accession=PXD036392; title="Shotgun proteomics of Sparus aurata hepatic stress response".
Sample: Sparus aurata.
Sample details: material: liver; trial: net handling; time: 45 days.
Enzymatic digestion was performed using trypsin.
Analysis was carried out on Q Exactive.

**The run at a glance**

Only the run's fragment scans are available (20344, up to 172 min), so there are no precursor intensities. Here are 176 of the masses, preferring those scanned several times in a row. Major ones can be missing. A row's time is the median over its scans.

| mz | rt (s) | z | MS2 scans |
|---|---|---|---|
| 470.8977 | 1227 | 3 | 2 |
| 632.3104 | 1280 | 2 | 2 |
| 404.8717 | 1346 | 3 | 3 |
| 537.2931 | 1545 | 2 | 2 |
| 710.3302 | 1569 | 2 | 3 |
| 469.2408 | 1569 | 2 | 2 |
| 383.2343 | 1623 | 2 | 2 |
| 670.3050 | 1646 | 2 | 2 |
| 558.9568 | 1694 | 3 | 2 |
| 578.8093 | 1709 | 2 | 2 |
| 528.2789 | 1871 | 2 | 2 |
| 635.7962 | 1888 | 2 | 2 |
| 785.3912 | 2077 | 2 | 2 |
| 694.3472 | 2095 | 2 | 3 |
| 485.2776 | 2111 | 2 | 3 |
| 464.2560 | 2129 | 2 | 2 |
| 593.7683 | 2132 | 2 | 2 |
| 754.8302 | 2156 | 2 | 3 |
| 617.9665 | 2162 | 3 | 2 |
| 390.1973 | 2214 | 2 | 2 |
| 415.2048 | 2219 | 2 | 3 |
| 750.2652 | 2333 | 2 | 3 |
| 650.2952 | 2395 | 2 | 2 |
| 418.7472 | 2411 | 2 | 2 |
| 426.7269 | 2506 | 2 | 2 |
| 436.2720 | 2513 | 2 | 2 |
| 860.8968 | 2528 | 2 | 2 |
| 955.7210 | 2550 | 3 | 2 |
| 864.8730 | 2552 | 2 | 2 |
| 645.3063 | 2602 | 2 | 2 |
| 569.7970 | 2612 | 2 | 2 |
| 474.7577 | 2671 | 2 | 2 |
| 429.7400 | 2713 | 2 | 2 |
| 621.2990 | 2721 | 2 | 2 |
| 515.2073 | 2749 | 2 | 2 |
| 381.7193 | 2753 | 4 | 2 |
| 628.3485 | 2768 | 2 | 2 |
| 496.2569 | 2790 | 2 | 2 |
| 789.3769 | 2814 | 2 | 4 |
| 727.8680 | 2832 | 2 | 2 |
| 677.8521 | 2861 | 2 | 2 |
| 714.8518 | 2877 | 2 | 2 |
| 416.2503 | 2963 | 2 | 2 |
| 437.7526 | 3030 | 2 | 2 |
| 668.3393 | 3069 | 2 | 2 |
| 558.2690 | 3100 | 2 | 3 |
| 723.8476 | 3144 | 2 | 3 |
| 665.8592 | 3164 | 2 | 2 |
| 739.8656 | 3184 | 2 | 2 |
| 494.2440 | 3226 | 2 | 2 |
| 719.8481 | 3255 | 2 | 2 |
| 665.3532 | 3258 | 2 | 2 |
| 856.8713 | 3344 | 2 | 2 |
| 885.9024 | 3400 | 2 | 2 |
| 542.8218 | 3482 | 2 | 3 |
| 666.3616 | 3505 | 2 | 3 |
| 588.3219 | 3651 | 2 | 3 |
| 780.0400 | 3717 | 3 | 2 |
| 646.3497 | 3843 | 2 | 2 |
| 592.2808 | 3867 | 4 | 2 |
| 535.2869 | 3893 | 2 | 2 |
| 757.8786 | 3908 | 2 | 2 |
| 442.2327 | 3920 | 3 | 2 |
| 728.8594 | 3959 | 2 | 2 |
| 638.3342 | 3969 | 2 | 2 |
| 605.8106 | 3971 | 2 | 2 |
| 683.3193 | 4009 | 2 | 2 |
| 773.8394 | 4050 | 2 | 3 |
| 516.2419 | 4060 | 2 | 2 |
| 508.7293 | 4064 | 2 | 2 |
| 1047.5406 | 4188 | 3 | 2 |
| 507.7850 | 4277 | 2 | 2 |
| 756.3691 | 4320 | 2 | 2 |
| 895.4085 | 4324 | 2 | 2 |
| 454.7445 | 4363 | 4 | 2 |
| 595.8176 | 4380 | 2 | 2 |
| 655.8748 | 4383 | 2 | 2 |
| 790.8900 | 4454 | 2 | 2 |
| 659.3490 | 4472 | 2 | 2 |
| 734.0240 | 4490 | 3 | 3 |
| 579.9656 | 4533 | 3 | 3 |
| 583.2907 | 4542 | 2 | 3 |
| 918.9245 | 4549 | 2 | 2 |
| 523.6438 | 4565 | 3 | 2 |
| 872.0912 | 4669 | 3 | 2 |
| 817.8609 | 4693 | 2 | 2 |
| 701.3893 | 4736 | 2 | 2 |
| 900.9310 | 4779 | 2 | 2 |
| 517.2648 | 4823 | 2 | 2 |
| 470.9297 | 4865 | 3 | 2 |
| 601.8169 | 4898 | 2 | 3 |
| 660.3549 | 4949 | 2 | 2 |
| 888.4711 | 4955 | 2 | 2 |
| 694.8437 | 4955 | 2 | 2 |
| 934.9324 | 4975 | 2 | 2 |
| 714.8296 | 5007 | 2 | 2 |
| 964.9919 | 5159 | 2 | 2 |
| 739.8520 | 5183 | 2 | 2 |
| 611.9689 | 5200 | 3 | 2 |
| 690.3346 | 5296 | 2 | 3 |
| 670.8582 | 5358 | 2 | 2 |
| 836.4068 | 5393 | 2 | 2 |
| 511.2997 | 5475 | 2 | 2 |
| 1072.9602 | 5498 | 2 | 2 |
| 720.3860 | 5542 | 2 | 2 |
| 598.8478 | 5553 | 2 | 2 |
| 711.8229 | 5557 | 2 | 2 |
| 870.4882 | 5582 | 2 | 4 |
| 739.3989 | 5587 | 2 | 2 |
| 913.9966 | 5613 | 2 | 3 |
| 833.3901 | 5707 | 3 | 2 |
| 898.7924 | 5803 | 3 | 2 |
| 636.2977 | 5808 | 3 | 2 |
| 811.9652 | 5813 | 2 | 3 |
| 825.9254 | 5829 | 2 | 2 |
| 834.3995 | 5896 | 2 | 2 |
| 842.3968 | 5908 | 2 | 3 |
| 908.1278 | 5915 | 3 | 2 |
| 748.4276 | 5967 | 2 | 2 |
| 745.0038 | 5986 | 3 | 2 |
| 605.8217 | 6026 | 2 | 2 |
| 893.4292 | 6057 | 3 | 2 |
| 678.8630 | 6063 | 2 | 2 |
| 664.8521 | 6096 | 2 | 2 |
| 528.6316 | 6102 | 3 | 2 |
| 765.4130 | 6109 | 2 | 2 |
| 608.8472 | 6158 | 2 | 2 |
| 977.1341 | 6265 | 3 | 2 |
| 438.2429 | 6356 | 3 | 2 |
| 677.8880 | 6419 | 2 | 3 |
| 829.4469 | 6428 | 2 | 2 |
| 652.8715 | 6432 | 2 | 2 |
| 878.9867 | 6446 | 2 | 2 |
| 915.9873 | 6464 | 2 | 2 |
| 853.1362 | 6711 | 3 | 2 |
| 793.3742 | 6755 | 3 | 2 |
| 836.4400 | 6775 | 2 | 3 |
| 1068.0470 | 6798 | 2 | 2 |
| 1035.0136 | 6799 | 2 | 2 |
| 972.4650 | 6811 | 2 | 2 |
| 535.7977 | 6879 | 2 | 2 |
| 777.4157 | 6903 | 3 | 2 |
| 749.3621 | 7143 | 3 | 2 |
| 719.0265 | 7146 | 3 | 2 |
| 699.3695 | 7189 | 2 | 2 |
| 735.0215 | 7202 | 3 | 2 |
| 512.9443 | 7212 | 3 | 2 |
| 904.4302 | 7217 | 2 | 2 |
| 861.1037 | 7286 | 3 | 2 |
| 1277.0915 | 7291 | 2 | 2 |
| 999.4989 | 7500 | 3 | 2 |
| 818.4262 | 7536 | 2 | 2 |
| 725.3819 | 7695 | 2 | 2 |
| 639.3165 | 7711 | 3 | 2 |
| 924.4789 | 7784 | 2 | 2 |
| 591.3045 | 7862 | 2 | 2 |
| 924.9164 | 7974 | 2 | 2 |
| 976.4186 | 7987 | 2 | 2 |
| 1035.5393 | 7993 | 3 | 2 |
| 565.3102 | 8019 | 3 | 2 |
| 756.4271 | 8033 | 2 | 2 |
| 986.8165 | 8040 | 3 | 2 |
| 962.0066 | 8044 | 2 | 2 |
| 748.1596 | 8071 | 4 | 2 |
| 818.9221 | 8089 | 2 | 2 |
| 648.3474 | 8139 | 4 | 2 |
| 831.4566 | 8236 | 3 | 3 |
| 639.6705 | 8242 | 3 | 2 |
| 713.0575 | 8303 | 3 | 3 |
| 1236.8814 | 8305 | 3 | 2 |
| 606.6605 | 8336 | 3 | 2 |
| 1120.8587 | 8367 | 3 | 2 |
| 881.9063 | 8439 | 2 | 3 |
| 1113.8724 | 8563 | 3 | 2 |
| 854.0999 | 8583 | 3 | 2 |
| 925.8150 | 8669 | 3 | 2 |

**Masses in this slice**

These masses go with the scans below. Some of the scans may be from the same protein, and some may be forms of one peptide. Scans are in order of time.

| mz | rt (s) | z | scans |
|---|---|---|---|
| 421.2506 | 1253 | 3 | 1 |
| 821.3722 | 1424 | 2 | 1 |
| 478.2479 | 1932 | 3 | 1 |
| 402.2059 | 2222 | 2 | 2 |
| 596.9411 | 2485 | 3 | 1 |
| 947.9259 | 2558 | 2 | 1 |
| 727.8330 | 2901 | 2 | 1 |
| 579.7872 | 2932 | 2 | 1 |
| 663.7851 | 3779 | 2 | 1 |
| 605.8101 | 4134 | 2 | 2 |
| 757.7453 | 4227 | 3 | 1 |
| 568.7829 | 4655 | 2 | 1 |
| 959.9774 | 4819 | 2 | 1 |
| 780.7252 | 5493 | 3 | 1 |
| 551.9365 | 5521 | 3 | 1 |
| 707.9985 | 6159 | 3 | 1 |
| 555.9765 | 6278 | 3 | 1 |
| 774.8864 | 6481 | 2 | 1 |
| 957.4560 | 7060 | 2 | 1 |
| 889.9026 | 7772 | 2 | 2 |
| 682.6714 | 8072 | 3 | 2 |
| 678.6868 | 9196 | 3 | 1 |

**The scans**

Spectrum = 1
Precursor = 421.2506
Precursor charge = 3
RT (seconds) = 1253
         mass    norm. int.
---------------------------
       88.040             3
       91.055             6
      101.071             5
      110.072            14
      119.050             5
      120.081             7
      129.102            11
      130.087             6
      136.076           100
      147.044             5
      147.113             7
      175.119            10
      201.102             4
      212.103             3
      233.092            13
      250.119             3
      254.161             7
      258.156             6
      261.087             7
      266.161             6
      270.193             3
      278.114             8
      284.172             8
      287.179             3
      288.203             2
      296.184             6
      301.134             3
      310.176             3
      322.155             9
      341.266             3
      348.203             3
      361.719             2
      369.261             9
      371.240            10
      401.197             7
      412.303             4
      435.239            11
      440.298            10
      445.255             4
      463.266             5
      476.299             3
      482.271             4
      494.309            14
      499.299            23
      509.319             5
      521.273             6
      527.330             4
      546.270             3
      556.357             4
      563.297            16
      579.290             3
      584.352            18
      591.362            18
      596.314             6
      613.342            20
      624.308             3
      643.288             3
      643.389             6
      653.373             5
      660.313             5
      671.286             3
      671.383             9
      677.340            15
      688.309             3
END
Ion assignments:
y1	147.113
y2	284.172
y4	494.309
y5	591.362
y5++	296.184
b2	270.193
b3	369.261
b4	440.298
b5	527.330
b6	584.352
b7	671.383
y1-H2O	129.102
y1-NH3	130.087
y2-H2O	266.161
y4-H2O	476.299
b5-H2O	509.319
b7-H2O	653.373
a3	341.266
a4	412.303
a6	556.357
a7	643.389
int. PIH	348.203
int. PPIH	445.255
Imm-H	110.072
Suggested sequence: RLVASGSPPIHK
Estimated probability: 0.99
Could also be: none
Source protein: Peroxisomal bifunctional enzyme (EHHADH, A0A671Z256)

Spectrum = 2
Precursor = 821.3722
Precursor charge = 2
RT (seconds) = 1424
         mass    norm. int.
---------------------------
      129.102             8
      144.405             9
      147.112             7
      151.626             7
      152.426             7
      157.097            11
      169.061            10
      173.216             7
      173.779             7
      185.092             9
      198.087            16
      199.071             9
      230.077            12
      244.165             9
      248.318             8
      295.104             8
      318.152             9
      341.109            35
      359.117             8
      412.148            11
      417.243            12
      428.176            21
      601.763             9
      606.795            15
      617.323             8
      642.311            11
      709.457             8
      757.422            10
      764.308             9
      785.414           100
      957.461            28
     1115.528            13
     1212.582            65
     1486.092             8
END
Ion assignments:
y1	147.112
y4	417.243
y6	617.323
y8	785.414
y10	957.461
y12	1115.528
y13	1212.582
y13++	606.795
y14++	642.311
b4	359.117
y1-H2O	129.102
b2-H2O	169.061
b4-H2O	341.109
b5-H2O	412.148
int. PS-CO	157.097
int. PS	185.092
int. GGD	230.077
int. PSAGD	428.176
Suggested sequence: EGGDAPSAGDPAAEQAAK
Estimated probability: 0.90
Could also be: none
Source protein: tRNA (guanine(27)-N(2))-dimethyltransferase (TRMT1L, A0A671USF0)

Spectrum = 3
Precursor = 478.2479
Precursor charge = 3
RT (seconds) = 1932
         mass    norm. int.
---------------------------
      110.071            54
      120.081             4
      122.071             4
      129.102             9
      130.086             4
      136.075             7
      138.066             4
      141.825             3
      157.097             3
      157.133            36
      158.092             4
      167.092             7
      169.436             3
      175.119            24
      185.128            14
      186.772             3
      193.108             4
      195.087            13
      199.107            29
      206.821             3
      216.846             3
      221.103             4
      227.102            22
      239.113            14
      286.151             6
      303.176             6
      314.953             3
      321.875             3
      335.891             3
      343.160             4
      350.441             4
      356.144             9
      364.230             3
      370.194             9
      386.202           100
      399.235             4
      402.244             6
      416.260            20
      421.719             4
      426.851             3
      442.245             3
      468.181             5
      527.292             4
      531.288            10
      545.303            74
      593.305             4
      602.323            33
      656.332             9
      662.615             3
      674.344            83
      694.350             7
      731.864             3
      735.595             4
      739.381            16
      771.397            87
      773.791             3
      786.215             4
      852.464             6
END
Ion assignments:
y1	175.119
y3	402.244
y4	531.288
y5	602.323
y6	739.381
y6++	370.194
y7	852.464
b2	239.113
b4	468.181
b6	694.350
y1-NH3	158.092
b2-H2O	221.103
int. NDL	343.160
int. LLH	364.230
Imm-H	110.071
Suggested sequence: THNDLLHAENIR
Estimated probability: 0.99
Could also be: none
Source protein: Ezrin a (EZR, A0A671WU50)

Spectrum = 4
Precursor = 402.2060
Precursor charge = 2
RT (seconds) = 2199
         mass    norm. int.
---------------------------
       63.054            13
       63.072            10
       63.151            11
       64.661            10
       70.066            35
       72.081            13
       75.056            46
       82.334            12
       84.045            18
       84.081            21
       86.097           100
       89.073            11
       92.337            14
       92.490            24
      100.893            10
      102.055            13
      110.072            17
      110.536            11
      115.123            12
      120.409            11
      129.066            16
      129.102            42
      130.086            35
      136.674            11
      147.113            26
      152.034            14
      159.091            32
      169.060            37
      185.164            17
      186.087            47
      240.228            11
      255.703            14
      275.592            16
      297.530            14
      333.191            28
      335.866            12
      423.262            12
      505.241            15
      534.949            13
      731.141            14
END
Ion assignments:
y1	147.113
y2	333.191
y4	505.241
b2	186.087
y1-H2O	129.102
y1-NH3	130.086
b2-NH3	169.060
Imm-Q-NH3	84.045
Imm-K-NH3	84.081
Imm-L/I	86.097
Imm-W	159.091
Suggested sequence: GQIGDWK
Estimated probability: 0.60
Could also be: none
Source protein: Sulfotransferase (LOC115575714, A0A671Z0U9), if the peptide is right

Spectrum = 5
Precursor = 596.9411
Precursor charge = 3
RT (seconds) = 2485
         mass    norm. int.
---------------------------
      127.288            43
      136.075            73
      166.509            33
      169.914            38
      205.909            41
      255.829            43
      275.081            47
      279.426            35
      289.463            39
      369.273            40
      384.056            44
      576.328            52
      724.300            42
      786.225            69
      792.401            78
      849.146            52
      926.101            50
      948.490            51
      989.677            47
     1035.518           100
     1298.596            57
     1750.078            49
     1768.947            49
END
Ion assignments:
y4	576.328
y6	792.401
y8	948.490
y9	1035.518
Imm-Y	136.075
Suggested sequence: GSTEDTYSGVTDC[Carbamidomethyl]IRK
Estimated probability: 0.90
Could also be: none
Source protein: Mitochondrial glutamate carrier 1 (slc25a22a, A0A671WQK7)

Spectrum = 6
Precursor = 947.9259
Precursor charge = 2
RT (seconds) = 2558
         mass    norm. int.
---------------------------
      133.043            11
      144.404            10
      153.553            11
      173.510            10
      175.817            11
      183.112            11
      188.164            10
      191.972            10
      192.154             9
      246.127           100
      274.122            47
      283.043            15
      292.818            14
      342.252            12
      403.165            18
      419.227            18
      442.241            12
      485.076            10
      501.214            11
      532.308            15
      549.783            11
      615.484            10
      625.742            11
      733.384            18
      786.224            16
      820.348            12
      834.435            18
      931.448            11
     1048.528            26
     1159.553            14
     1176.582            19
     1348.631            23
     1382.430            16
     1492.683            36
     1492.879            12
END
Ion assignments:
y5	419.227
y6	532.308
y8	733.384
y9	834.435
y11	1048.528
y12	1176.582
y14	1348.631
y16	1492.683
b2	274.122
b3	403.165
y10-H2O	931.448
y12-NH3	1159.553
a1	133.043
a2	246.127
Suggested sequence: C[Carbamidomethyl]IEGSGDQVDTSNLSGGAK
Estimated probability: 0.99
Could also be: none
Source protein: a variant or close relative of Dynamin-2 (DNM2, A0A671YUL6)

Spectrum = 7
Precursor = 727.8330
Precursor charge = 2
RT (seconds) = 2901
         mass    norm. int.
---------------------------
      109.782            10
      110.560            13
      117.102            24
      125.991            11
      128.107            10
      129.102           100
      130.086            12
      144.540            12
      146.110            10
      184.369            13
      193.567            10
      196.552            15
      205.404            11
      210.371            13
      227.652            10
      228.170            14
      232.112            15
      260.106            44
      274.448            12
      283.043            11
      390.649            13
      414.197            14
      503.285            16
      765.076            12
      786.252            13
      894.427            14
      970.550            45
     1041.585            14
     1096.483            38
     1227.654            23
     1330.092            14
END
Ion assignments:
y4	503.285
y7	894.427
y9	1096.483
b2	260.106
y1-H2O	129.102
y1-NH3	130.086
a2	232.112
Suggested sequence: VC[Carbamidomethyl]VSDFEDEARK
Estimated probability: 0.90
Could also be: none
Source protein: (S)-2-hydroxy-acid oxidase (hao1, A0A671VAE1)

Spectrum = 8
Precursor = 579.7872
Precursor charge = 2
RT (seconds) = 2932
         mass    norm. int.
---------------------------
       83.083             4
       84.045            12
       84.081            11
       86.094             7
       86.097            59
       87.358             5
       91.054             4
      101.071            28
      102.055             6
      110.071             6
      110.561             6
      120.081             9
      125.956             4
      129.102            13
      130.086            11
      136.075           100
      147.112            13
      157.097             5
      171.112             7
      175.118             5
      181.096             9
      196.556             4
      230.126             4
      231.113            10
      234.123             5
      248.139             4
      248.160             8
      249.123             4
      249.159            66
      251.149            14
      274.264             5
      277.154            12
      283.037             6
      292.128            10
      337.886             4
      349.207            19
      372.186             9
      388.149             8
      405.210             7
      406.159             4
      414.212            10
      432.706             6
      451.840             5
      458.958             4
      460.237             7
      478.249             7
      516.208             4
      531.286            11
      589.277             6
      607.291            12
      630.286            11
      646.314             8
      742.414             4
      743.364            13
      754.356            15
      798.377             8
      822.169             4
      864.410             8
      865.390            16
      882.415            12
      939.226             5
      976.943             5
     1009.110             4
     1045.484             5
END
Ion assignments:
y1	147.112
y2	248.160
y3	349.207
y4	478.249
y5	607.291
y6	754.356
y7	882.415
y8	1045.484
b2	277.154
b3	405.210
y1-H2O	129.102
y1-NH3	130.086
y4-H2O	460.237
y4-NH3++	231.113
y5-H2O	589.277
y7-H2O	864.410
y7-NH3	865.390
y7-H2O++	432.706
a2	249.159
int. YQ	292.128
int. FEE-H2O	388.149
int. FEE	406.159
Imm-E-H2O	84.045
Imm-K-NH3	84.081
Imm-L/I	86.097
Imm-Q	101.071
Imm-E	102.055
Imm-F	120.081
Imm-Y	136.075
Suggested sequence: LYQFEETTK
Estimated probability: 0.99
Could also be: none
Source protein: Ezrin a (EZR, A0A671WU50)

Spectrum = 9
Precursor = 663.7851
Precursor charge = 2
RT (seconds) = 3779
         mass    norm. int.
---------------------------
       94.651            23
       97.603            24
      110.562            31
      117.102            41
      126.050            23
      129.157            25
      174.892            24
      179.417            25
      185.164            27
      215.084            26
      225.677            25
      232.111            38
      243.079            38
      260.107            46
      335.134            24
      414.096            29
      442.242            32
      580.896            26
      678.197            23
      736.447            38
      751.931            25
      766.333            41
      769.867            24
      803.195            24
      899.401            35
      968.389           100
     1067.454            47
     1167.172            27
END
Compared with scan 7, the neutral mass is about 128.10 Da lighter. Shared peaks include that scan's b2. Moved by the same mass: that scan's y7 to 766.333 (y6 here), y9 to 968.389 (y8 here).
Ion assignments:
y6	766.333
y8	968.389
y9	1067.454
b2	260.107
a2	232.111
Suggested sequence: VC[Carbamidomethyl]VSDFEDEAR
Estimated probability: 0.90
Could also be: none
Source protein: (S)-2-hydroxy-acid oxidase (hao1, A0A671VAE1)

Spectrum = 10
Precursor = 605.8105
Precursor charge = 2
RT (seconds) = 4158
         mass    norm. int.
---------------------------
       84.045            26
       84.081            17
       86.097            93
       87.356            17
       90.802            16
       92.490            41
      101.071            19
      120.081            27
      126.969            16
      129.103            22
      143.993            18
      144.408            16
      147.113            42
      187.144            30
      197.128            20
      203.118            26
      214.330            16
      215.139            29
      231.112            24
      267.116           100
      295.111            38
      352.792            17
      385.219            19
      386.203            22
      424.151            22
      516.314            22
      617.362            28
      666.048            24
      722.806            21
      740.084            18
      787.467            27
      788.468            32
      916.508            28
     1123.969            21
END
Ion assignments:
y1	147.113
y4	516.314
y5	617.362
y7	787.467
y8	916.508
b2	295.111
b3	424.151
y1-H2O	129.103
y3-H2O	385.219
y3-NH3	386.203
b2-CH4SO	231.112
a2	267.116
int. LT-CO	187.144
int. LT-H2O	197.128
int. LT	215.139
Imm-E-H2O	84.045
Imm-K-NH3	84.081
Imm-L/I	86.097
Imm-Q	101.071
Imm-F	120.081
Suggested sequence: M[Oxidation]FEGLTLQQK
Estimated probability: 0.99
Could also be: none
Source protein: a variant or close relative of Glutathione S-transferase rho (LOC115579343, A0A671U158)

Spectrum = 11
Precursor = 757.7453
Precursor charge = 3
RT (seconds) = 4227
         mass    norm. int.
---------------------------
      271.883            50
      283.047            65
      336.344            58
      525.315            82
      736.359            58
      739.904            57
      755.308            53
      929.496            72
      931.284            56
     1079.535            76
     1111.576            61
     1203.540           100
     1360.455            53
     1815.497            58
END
Ion assignments:
y5	525.315
y14++	739.904
y17++	929.496
Suggested sequence: VGSAVEHLNVGDRVAIEPGVPR
Estimated probability: 0.60
Could also be: none
Source protein: Sorbitol dehydrogenase (SORD, A0A671VAM2), if the peptide is right

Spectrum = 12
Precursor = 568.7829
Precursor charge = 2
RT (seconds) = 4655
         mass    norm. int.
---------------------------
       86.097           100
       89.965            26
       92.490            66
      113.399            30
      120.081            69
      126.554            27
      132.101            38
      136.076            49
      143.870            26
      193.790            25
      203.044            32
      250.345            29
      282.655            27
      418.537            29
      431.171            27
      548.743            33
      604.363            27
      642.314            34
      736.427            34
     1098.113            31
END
Ion assignments:
y1	132.101
b5	642.314
Imm-L/I	86.097
Imm-F	120.081
Suggested sequence: QRIDEFESL
Estimated probability: 0.70
Could also be: QRIDEFESI (prob. 0.15)
Leucine and isoleucine cannot be told apart here.
Source protein: Ezrin a (EZR, A0A671WU50)

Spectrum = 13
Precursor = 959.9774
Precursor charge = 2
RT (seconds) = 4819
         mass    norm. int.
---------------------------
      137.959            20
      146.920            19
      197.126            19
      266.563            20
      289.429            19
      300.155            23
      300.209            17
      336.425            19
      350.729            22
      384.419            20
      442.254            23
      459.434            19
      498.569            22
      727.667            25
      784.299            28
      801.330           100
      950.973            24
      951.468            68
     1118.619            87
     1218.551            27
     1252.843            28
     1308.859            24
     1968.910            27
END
Ion assignments:
y10	1118.619
b7	801.330
b7-NH3	784.299
prec-H2O++	950.973
prec-NH3++	951.468
Suggested sequence: RPSANC[Carbamidomethyl]DPYGVTEALIR
Estimated probability: 0.60
Could also be: none
Source protein: Glutamine synthetase (GLUL, A0A671Z0C8), if the peptide is right

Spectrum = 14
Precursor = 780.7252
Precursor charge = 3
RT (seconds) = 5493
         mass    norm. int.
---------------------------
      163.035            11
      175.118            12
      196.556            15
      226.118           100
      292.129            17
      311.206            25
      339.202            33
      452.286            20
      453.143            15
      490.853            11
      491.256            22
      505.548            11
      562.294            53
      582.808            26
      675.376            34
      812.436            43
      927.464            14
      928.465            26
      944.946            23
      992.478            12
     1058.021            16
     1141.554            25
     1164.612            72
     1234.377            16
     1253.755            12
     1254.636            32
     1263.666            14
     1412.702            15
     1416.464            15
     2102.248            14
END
Ion assignments:
y1	175.118
y4	491.256
y5	562.294
y6	675.376
y7	812.436
y8	927.464
y10	1141.554
y11	1254.636
y13	1412.702
y17++	944.946
y19++	1058.021
b3	226.118
b4	339.202
b5	452.286
y18-H2O++	992.478
a4	311.206
Suggested sequence: PGALLC[Carbamidomethyl]TNTSALDVDHLASQTR
Estimated probability: 0.99
Could also be: none
Source protein: Peroxisomal bifunctional enzyme (EHHADH, A0A671Z256)

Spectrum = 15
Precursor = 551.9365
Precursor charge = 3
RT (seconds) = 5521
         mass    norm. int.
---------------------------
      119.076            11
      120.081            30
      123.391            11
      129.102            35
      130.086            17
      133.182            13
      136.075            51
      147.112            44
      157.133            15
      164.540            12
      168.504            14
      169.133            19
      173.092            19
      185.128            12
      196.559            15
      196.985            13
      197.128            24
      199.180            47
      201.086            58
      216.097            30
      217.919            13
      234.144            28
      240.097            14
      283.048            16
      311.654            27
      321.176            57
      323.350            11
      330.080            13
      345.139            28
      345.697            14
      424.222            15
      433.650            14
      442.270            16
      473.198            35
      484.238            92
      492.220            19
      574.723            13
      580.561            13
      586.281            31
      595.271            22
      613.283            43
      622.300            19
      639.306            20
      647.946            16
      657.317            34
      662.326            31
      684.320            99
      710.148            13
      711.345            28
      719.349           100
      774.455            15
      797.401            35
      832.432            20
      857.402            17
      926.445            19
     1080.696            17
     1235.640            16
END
Ion assignments:
y1	147.112
y2	234.144
y3	321.176
y4	484.238
y5	613.283
y6	684.320
y7	797.401
y8	926.445
b2	216.097
b3	345.139
b4	473.198
b5	586.281
b6	657.317
b8	857.402
y1-H2O	129.102
y1-NH3	130.086
y5-H2O	595.271
b6-H2O	639.306
int. LA-CO	157.133
int. AE-CO	173.092
int. LA	185.128
int. AE	201.086
Imm-Y	136.075
Suggested sequence: SQEQLAAELAEYSSK
Estimated probability: 0.99
Could also be: none
Source protein: Ezrin a (EZR, A0A671WU50)

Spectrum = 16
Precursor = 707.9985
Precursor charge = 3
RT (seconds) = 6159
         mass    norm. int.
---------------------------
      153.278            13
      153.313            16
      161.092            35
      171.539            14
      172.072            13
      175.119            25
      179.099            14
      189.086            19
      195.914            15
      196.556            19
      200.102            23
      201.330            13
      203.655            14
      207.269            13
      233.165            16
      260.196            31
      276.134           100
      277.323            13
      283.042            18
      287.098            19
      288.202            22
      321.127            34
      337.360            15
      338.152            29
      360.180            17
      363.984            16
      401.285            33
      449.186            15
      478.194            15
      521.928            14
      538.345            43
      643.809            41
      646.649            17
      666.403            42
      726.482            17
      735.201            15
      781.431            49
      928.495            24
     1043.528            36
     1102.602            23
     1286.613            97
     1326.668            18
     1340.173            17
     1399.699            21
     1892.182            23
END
Ion assignments:
y1	175.119
y2	288.202
y3	401.285
y4	538.345
y5	666.403
y6	781.431
y7	928.495
y8	1043.528
y11	1286.613
y11++	643.809
y12	1399.699
b2	189.086
a2	161.092
int. NG	172.072
int. NGD	287.098
Suggested sequence: STNGDTFLGGEDFDQHLLR
Estimated probability: 0.99
Could also be: none
Source protein: Stress-70 protein, mitochondrial (HSPA9, A0A671VRA1)

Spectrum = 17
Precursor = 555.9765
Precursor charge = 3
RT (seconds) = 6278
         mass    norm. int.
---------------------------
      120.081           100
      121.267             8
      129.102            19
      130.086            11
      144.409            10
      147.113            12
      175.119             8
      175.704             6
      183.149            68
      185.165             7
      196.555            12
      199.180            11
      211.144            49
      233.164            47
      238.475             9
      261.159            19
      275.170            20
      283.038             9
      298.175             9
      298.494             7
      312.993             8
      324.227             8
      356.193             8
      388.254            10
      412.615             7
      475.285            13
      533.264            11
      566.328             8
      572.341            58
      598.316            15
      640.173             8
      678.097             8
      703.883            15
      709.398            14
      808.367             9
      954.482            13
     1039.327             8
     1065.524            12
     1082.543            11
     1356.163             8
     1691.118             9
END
Ion assignments:
y1	147.113
y3	275.170
y4	388.254
y5	475.285
y6	572.341
y7	709.398
y9	954.482
y10	1082.543
y11++	598.316
b2	261.159
y1-H2O	129.102
y1-NH3	130.086
y10-NH3++	533.264
a2	233.164
int. PL-CO	183.149
int. PL	211.144
int. PSL	298.175
int. PLI	324.227
int. IQN	356.193
int. PLIQN	566.328
Imm-F	120.081
Suggested sequence: LFPLIQNMHPSLAGK
Estimated probability: 0.99
Could also be: none
Source protein: Polyadenylate-binding protein (pabpc1a, A0A671V875)

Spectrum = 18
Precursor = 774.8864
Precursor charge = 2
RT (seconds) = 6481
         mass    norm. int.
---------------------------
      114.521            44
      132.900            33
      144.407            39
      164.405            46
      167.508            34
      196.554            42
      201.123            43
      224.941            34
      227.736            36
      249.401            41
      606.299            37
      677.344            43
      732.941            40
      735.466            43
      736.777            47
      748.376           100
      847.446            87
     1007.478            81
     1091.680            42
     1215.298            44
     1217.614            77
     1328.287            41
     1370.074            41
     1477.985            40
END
Ion assignments:
y5	606.299
y6	677.344
y7	748.376
y8	847.446
y9	1007.478
y11	1217.614
b2	201.123
Suggested sequence: LSMPLC[Carbamidomethyl]VAATAMQR
Estimated probability: 0.99
Could also be: none
Source protein: (S)-2-hydroxy-acid oxidase (hao1, A0A671VAE1)

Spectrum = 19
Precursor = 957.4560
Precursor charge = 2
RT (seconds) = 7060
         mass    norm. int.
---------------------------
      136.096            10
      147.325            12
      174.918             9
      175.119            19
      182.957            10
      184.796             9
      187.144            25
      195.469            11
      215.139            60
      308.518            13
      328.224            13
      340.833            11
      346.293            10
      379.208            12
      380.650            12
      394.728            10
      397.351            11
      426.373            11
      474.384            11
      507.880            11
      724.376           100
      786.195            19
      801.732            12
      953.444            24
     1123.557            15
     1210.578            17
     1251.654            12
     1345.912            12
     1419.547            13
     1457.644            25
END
Ion assignments:
y1	175.119
y3	379.208
y6	724.376
y8	953.444
y10	1123.557
y11	1210.578
y13	1457.644
b2	215.139
b3	328.224
a2	187.144
Suggested sequence: TLLESC[Carbamidomethyl]SGLNDPTFGFR
Estimated probability: 0.99
Could also be: none
Source protein: Sodium/potassium-transporting ATPase subunit beta (ATP1B1, A0A671UZW6)

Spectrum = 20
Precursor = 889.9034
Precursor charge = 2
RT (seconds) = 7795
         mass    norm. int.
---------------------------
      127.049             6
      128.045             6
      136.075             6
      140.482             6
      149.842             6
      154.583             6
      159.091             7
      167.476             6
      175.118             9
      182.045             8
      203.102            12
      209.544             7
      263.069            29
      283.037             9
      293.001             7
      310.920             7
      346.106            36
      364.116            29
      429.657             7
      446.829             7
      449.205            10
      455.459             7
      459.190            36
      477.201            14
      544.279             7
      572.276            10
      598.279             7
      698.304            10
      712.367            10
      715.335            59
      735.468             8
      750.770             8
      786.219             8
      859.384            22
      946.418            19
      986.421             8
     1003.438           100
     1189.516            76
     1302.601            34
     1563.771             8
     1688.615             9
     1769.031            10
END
Ion assignments:
y1	175.118
y5	715.335
y7	859.384
y8	946.418
y9	1003.438
y10	1189.516
y11	1302.601
b2	263.069
b3	364.116
b4	477.201
y5-NH3	698.304
y9-NH3	986.421
b3-H2O	346.106
b4-H2O	459.190
b5-H2O	572.276
b6-CH4SO	712.367
a4	449.205
Imm-W	159.091
Suggested sequence: DM[Oxidation]TLLWGSGSPPC[Carbamidomethyl]WR
Estimated probability: 0.99
Could also be: none
Source protein: Glutathione S-transferase rho (LOC115579343, A0A671U158)

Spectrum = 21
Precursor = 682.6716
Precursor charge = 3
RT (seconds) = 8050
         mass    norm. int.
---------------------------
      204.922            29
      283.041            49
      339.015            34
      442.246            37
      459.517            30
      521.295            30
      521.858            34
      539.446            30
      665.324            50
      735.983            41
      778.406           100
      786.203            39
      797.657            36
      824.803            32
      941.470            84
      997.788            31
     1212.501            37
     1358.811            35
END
Ion assignments:
y5	665.324
y6	778.406
y7	941.470
Suggested sequence: VLNESFAAC[Carbamidomethyl]LYLENQFK
Estimated probability: 0.60
Could also be: none
Source protein: Glutathione S-transferase rho (LOC115579343, A0A671U158), if the peptide is right

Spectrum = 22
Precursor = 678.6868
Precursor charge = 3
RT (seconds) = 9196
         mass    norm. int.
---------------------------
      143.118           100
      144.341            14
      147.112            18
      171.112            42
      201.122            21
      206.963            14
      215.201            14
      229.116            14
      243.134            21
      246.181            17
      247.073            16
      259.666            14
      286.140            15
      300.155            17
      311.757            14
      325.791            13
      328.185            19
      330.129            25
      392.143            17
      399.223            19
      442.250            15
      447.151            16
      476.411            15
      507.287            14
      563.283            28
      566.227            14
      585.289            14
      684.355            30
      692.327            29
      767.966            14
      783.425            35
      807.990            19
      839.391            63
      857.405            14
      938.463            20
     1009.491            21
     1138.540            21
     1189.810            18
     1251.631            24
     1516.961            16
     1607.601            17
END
Ion assignments:
y1	147.112
y2	246.181
y5	563.283
y6	692.327
y7	839.391
y8	938.463
y9	1009.491
y10	1138.540
y11	1251.631
b2	171.112
b7	684.355
b8	783.425
a2	143.118
int. DL-CO	201.122
int. DL	229.116
int. IE	243.134
int. DM	247.073
int. VAD	286.140
int. EAV	300.155
int. VDL	328.185
int. DVD	330.129
int. FED	392.143
int. EDMA	447.151
Suggested sequence: AVADVDLVIEAVFEDMAVK
Estimated probability: 0.99
Could also be: none
Source protein: Peroxisomal bifunctional enzyme (EHHADH, A0A671Z256)

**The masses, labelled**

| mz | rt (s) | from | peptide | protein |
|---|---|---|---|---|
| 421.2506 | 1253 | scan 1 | RLVASGSPPIHK | EHHADH |
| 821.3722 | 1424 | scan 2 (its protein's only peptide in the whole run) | EGGDAPSAGDPAAEQAAK | TRMT1L (rests on one peptide) |
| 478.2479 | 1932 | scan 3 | THNDLLHAENIR | EZR |
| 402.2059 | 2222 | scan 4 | GQIGDWK (uncertain) | Sulfotransferase (A0A671Z0U9), if the peptide is right |
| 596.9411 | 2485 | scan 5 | GSTEDTYSGVTDC[Carbamidomethyl]IRK | slc25a22a |
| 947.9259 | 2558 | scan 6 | C[Carbamidomethyl]IEGSGDQVDTSNLSGGAK | a variant or close relative of DNM2 |
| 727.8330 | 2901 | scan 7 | VC[Carbamidomethyl]VSDFEDEARK | hao1 |
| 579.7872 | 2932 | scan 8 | LYQFEETTK | EZR |
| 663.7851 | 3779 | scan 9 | VC[Carbamidomethyl]VSDFEDEAR | hao1 |
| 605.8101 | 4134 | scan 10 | M[Oxidation]FEGLTLQQK | a variant or close relative of Glutathione S-transferase rho (A0A671U158) |
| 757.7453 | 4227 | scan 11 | VGSAVEHLNVGDRVAIEPGVPR (uncertain) | SORD, if the peptide is right |
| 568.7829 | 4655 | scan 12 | QRIDEFESL (I or L uncertain) | EZR |
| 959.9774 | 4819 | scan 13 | RPSANC[Carbamidomethyl]DPYGVTEALIR (uncertain) | GLUL, if the peptide is right |
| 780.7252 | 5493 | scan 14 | PGALLC[Carbamidomethyl]TNTSALDVDHLASQTR | EHHADH |
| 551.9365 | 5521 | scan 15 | SQEQLAAELAEYSSK | EZR |
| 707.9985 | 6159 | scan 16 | STNGDTFLGGEDFDQHLLR | HSPA9 |
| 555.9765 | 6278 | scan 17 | LFPLIQNMHPSLAGK | pabpc1a |
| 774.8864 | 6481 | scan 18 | LSMPLC[Carbamidomethyl]VAATAMQR | hao1 |
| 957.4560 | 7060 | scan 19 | TLLESC[Carbamidomethyl]SGLNDPTFGFR | ATP1B1 |
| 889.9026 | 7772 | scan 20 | DM[Oxidation]TLLWGSGSPPC[Carbamidomethyl]WR | Glutathione S-transferase rho (A0A671U158) |
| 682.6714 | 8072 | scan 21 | VLNESFAAC[Carbamidomethyl]LYLENQFK (uncertain) | Glutathione S-transferase rho (A0A671U158), if the peptide is right |
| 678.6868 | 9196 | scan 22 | AVADVDLVIEAVFEDMAVK | EHHADH |

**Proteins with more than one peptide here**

- Scans 1, 14 and 22: 3 peptides of Peroxisomal bifunctional enzyme (EHHADH, A0A671Z256). These scans cover residues 367-385, 398-419 and 696-707 of its 719 residues.
- Scans 3, 8, 12 and 15: 4 peptides of Ezrin a (EZR, A0A671WU50). These scans cover residues 385-393, 447-461, 576-587 and 606-614 of its 614 residues.
- Scans 7, 9 and 18: 3 peptides of (S)-2-hydroxy-acid oxidase (hao1, A0A671VAE1). These scans cover residues 6-17 and 71-84 of its 373 residues.
- Scans 10 and 20: 2 peptides of Glutathione S-transferase rho (LOC115579343, A0A671U158) or of its close relatives. Scan 21 may belong here too.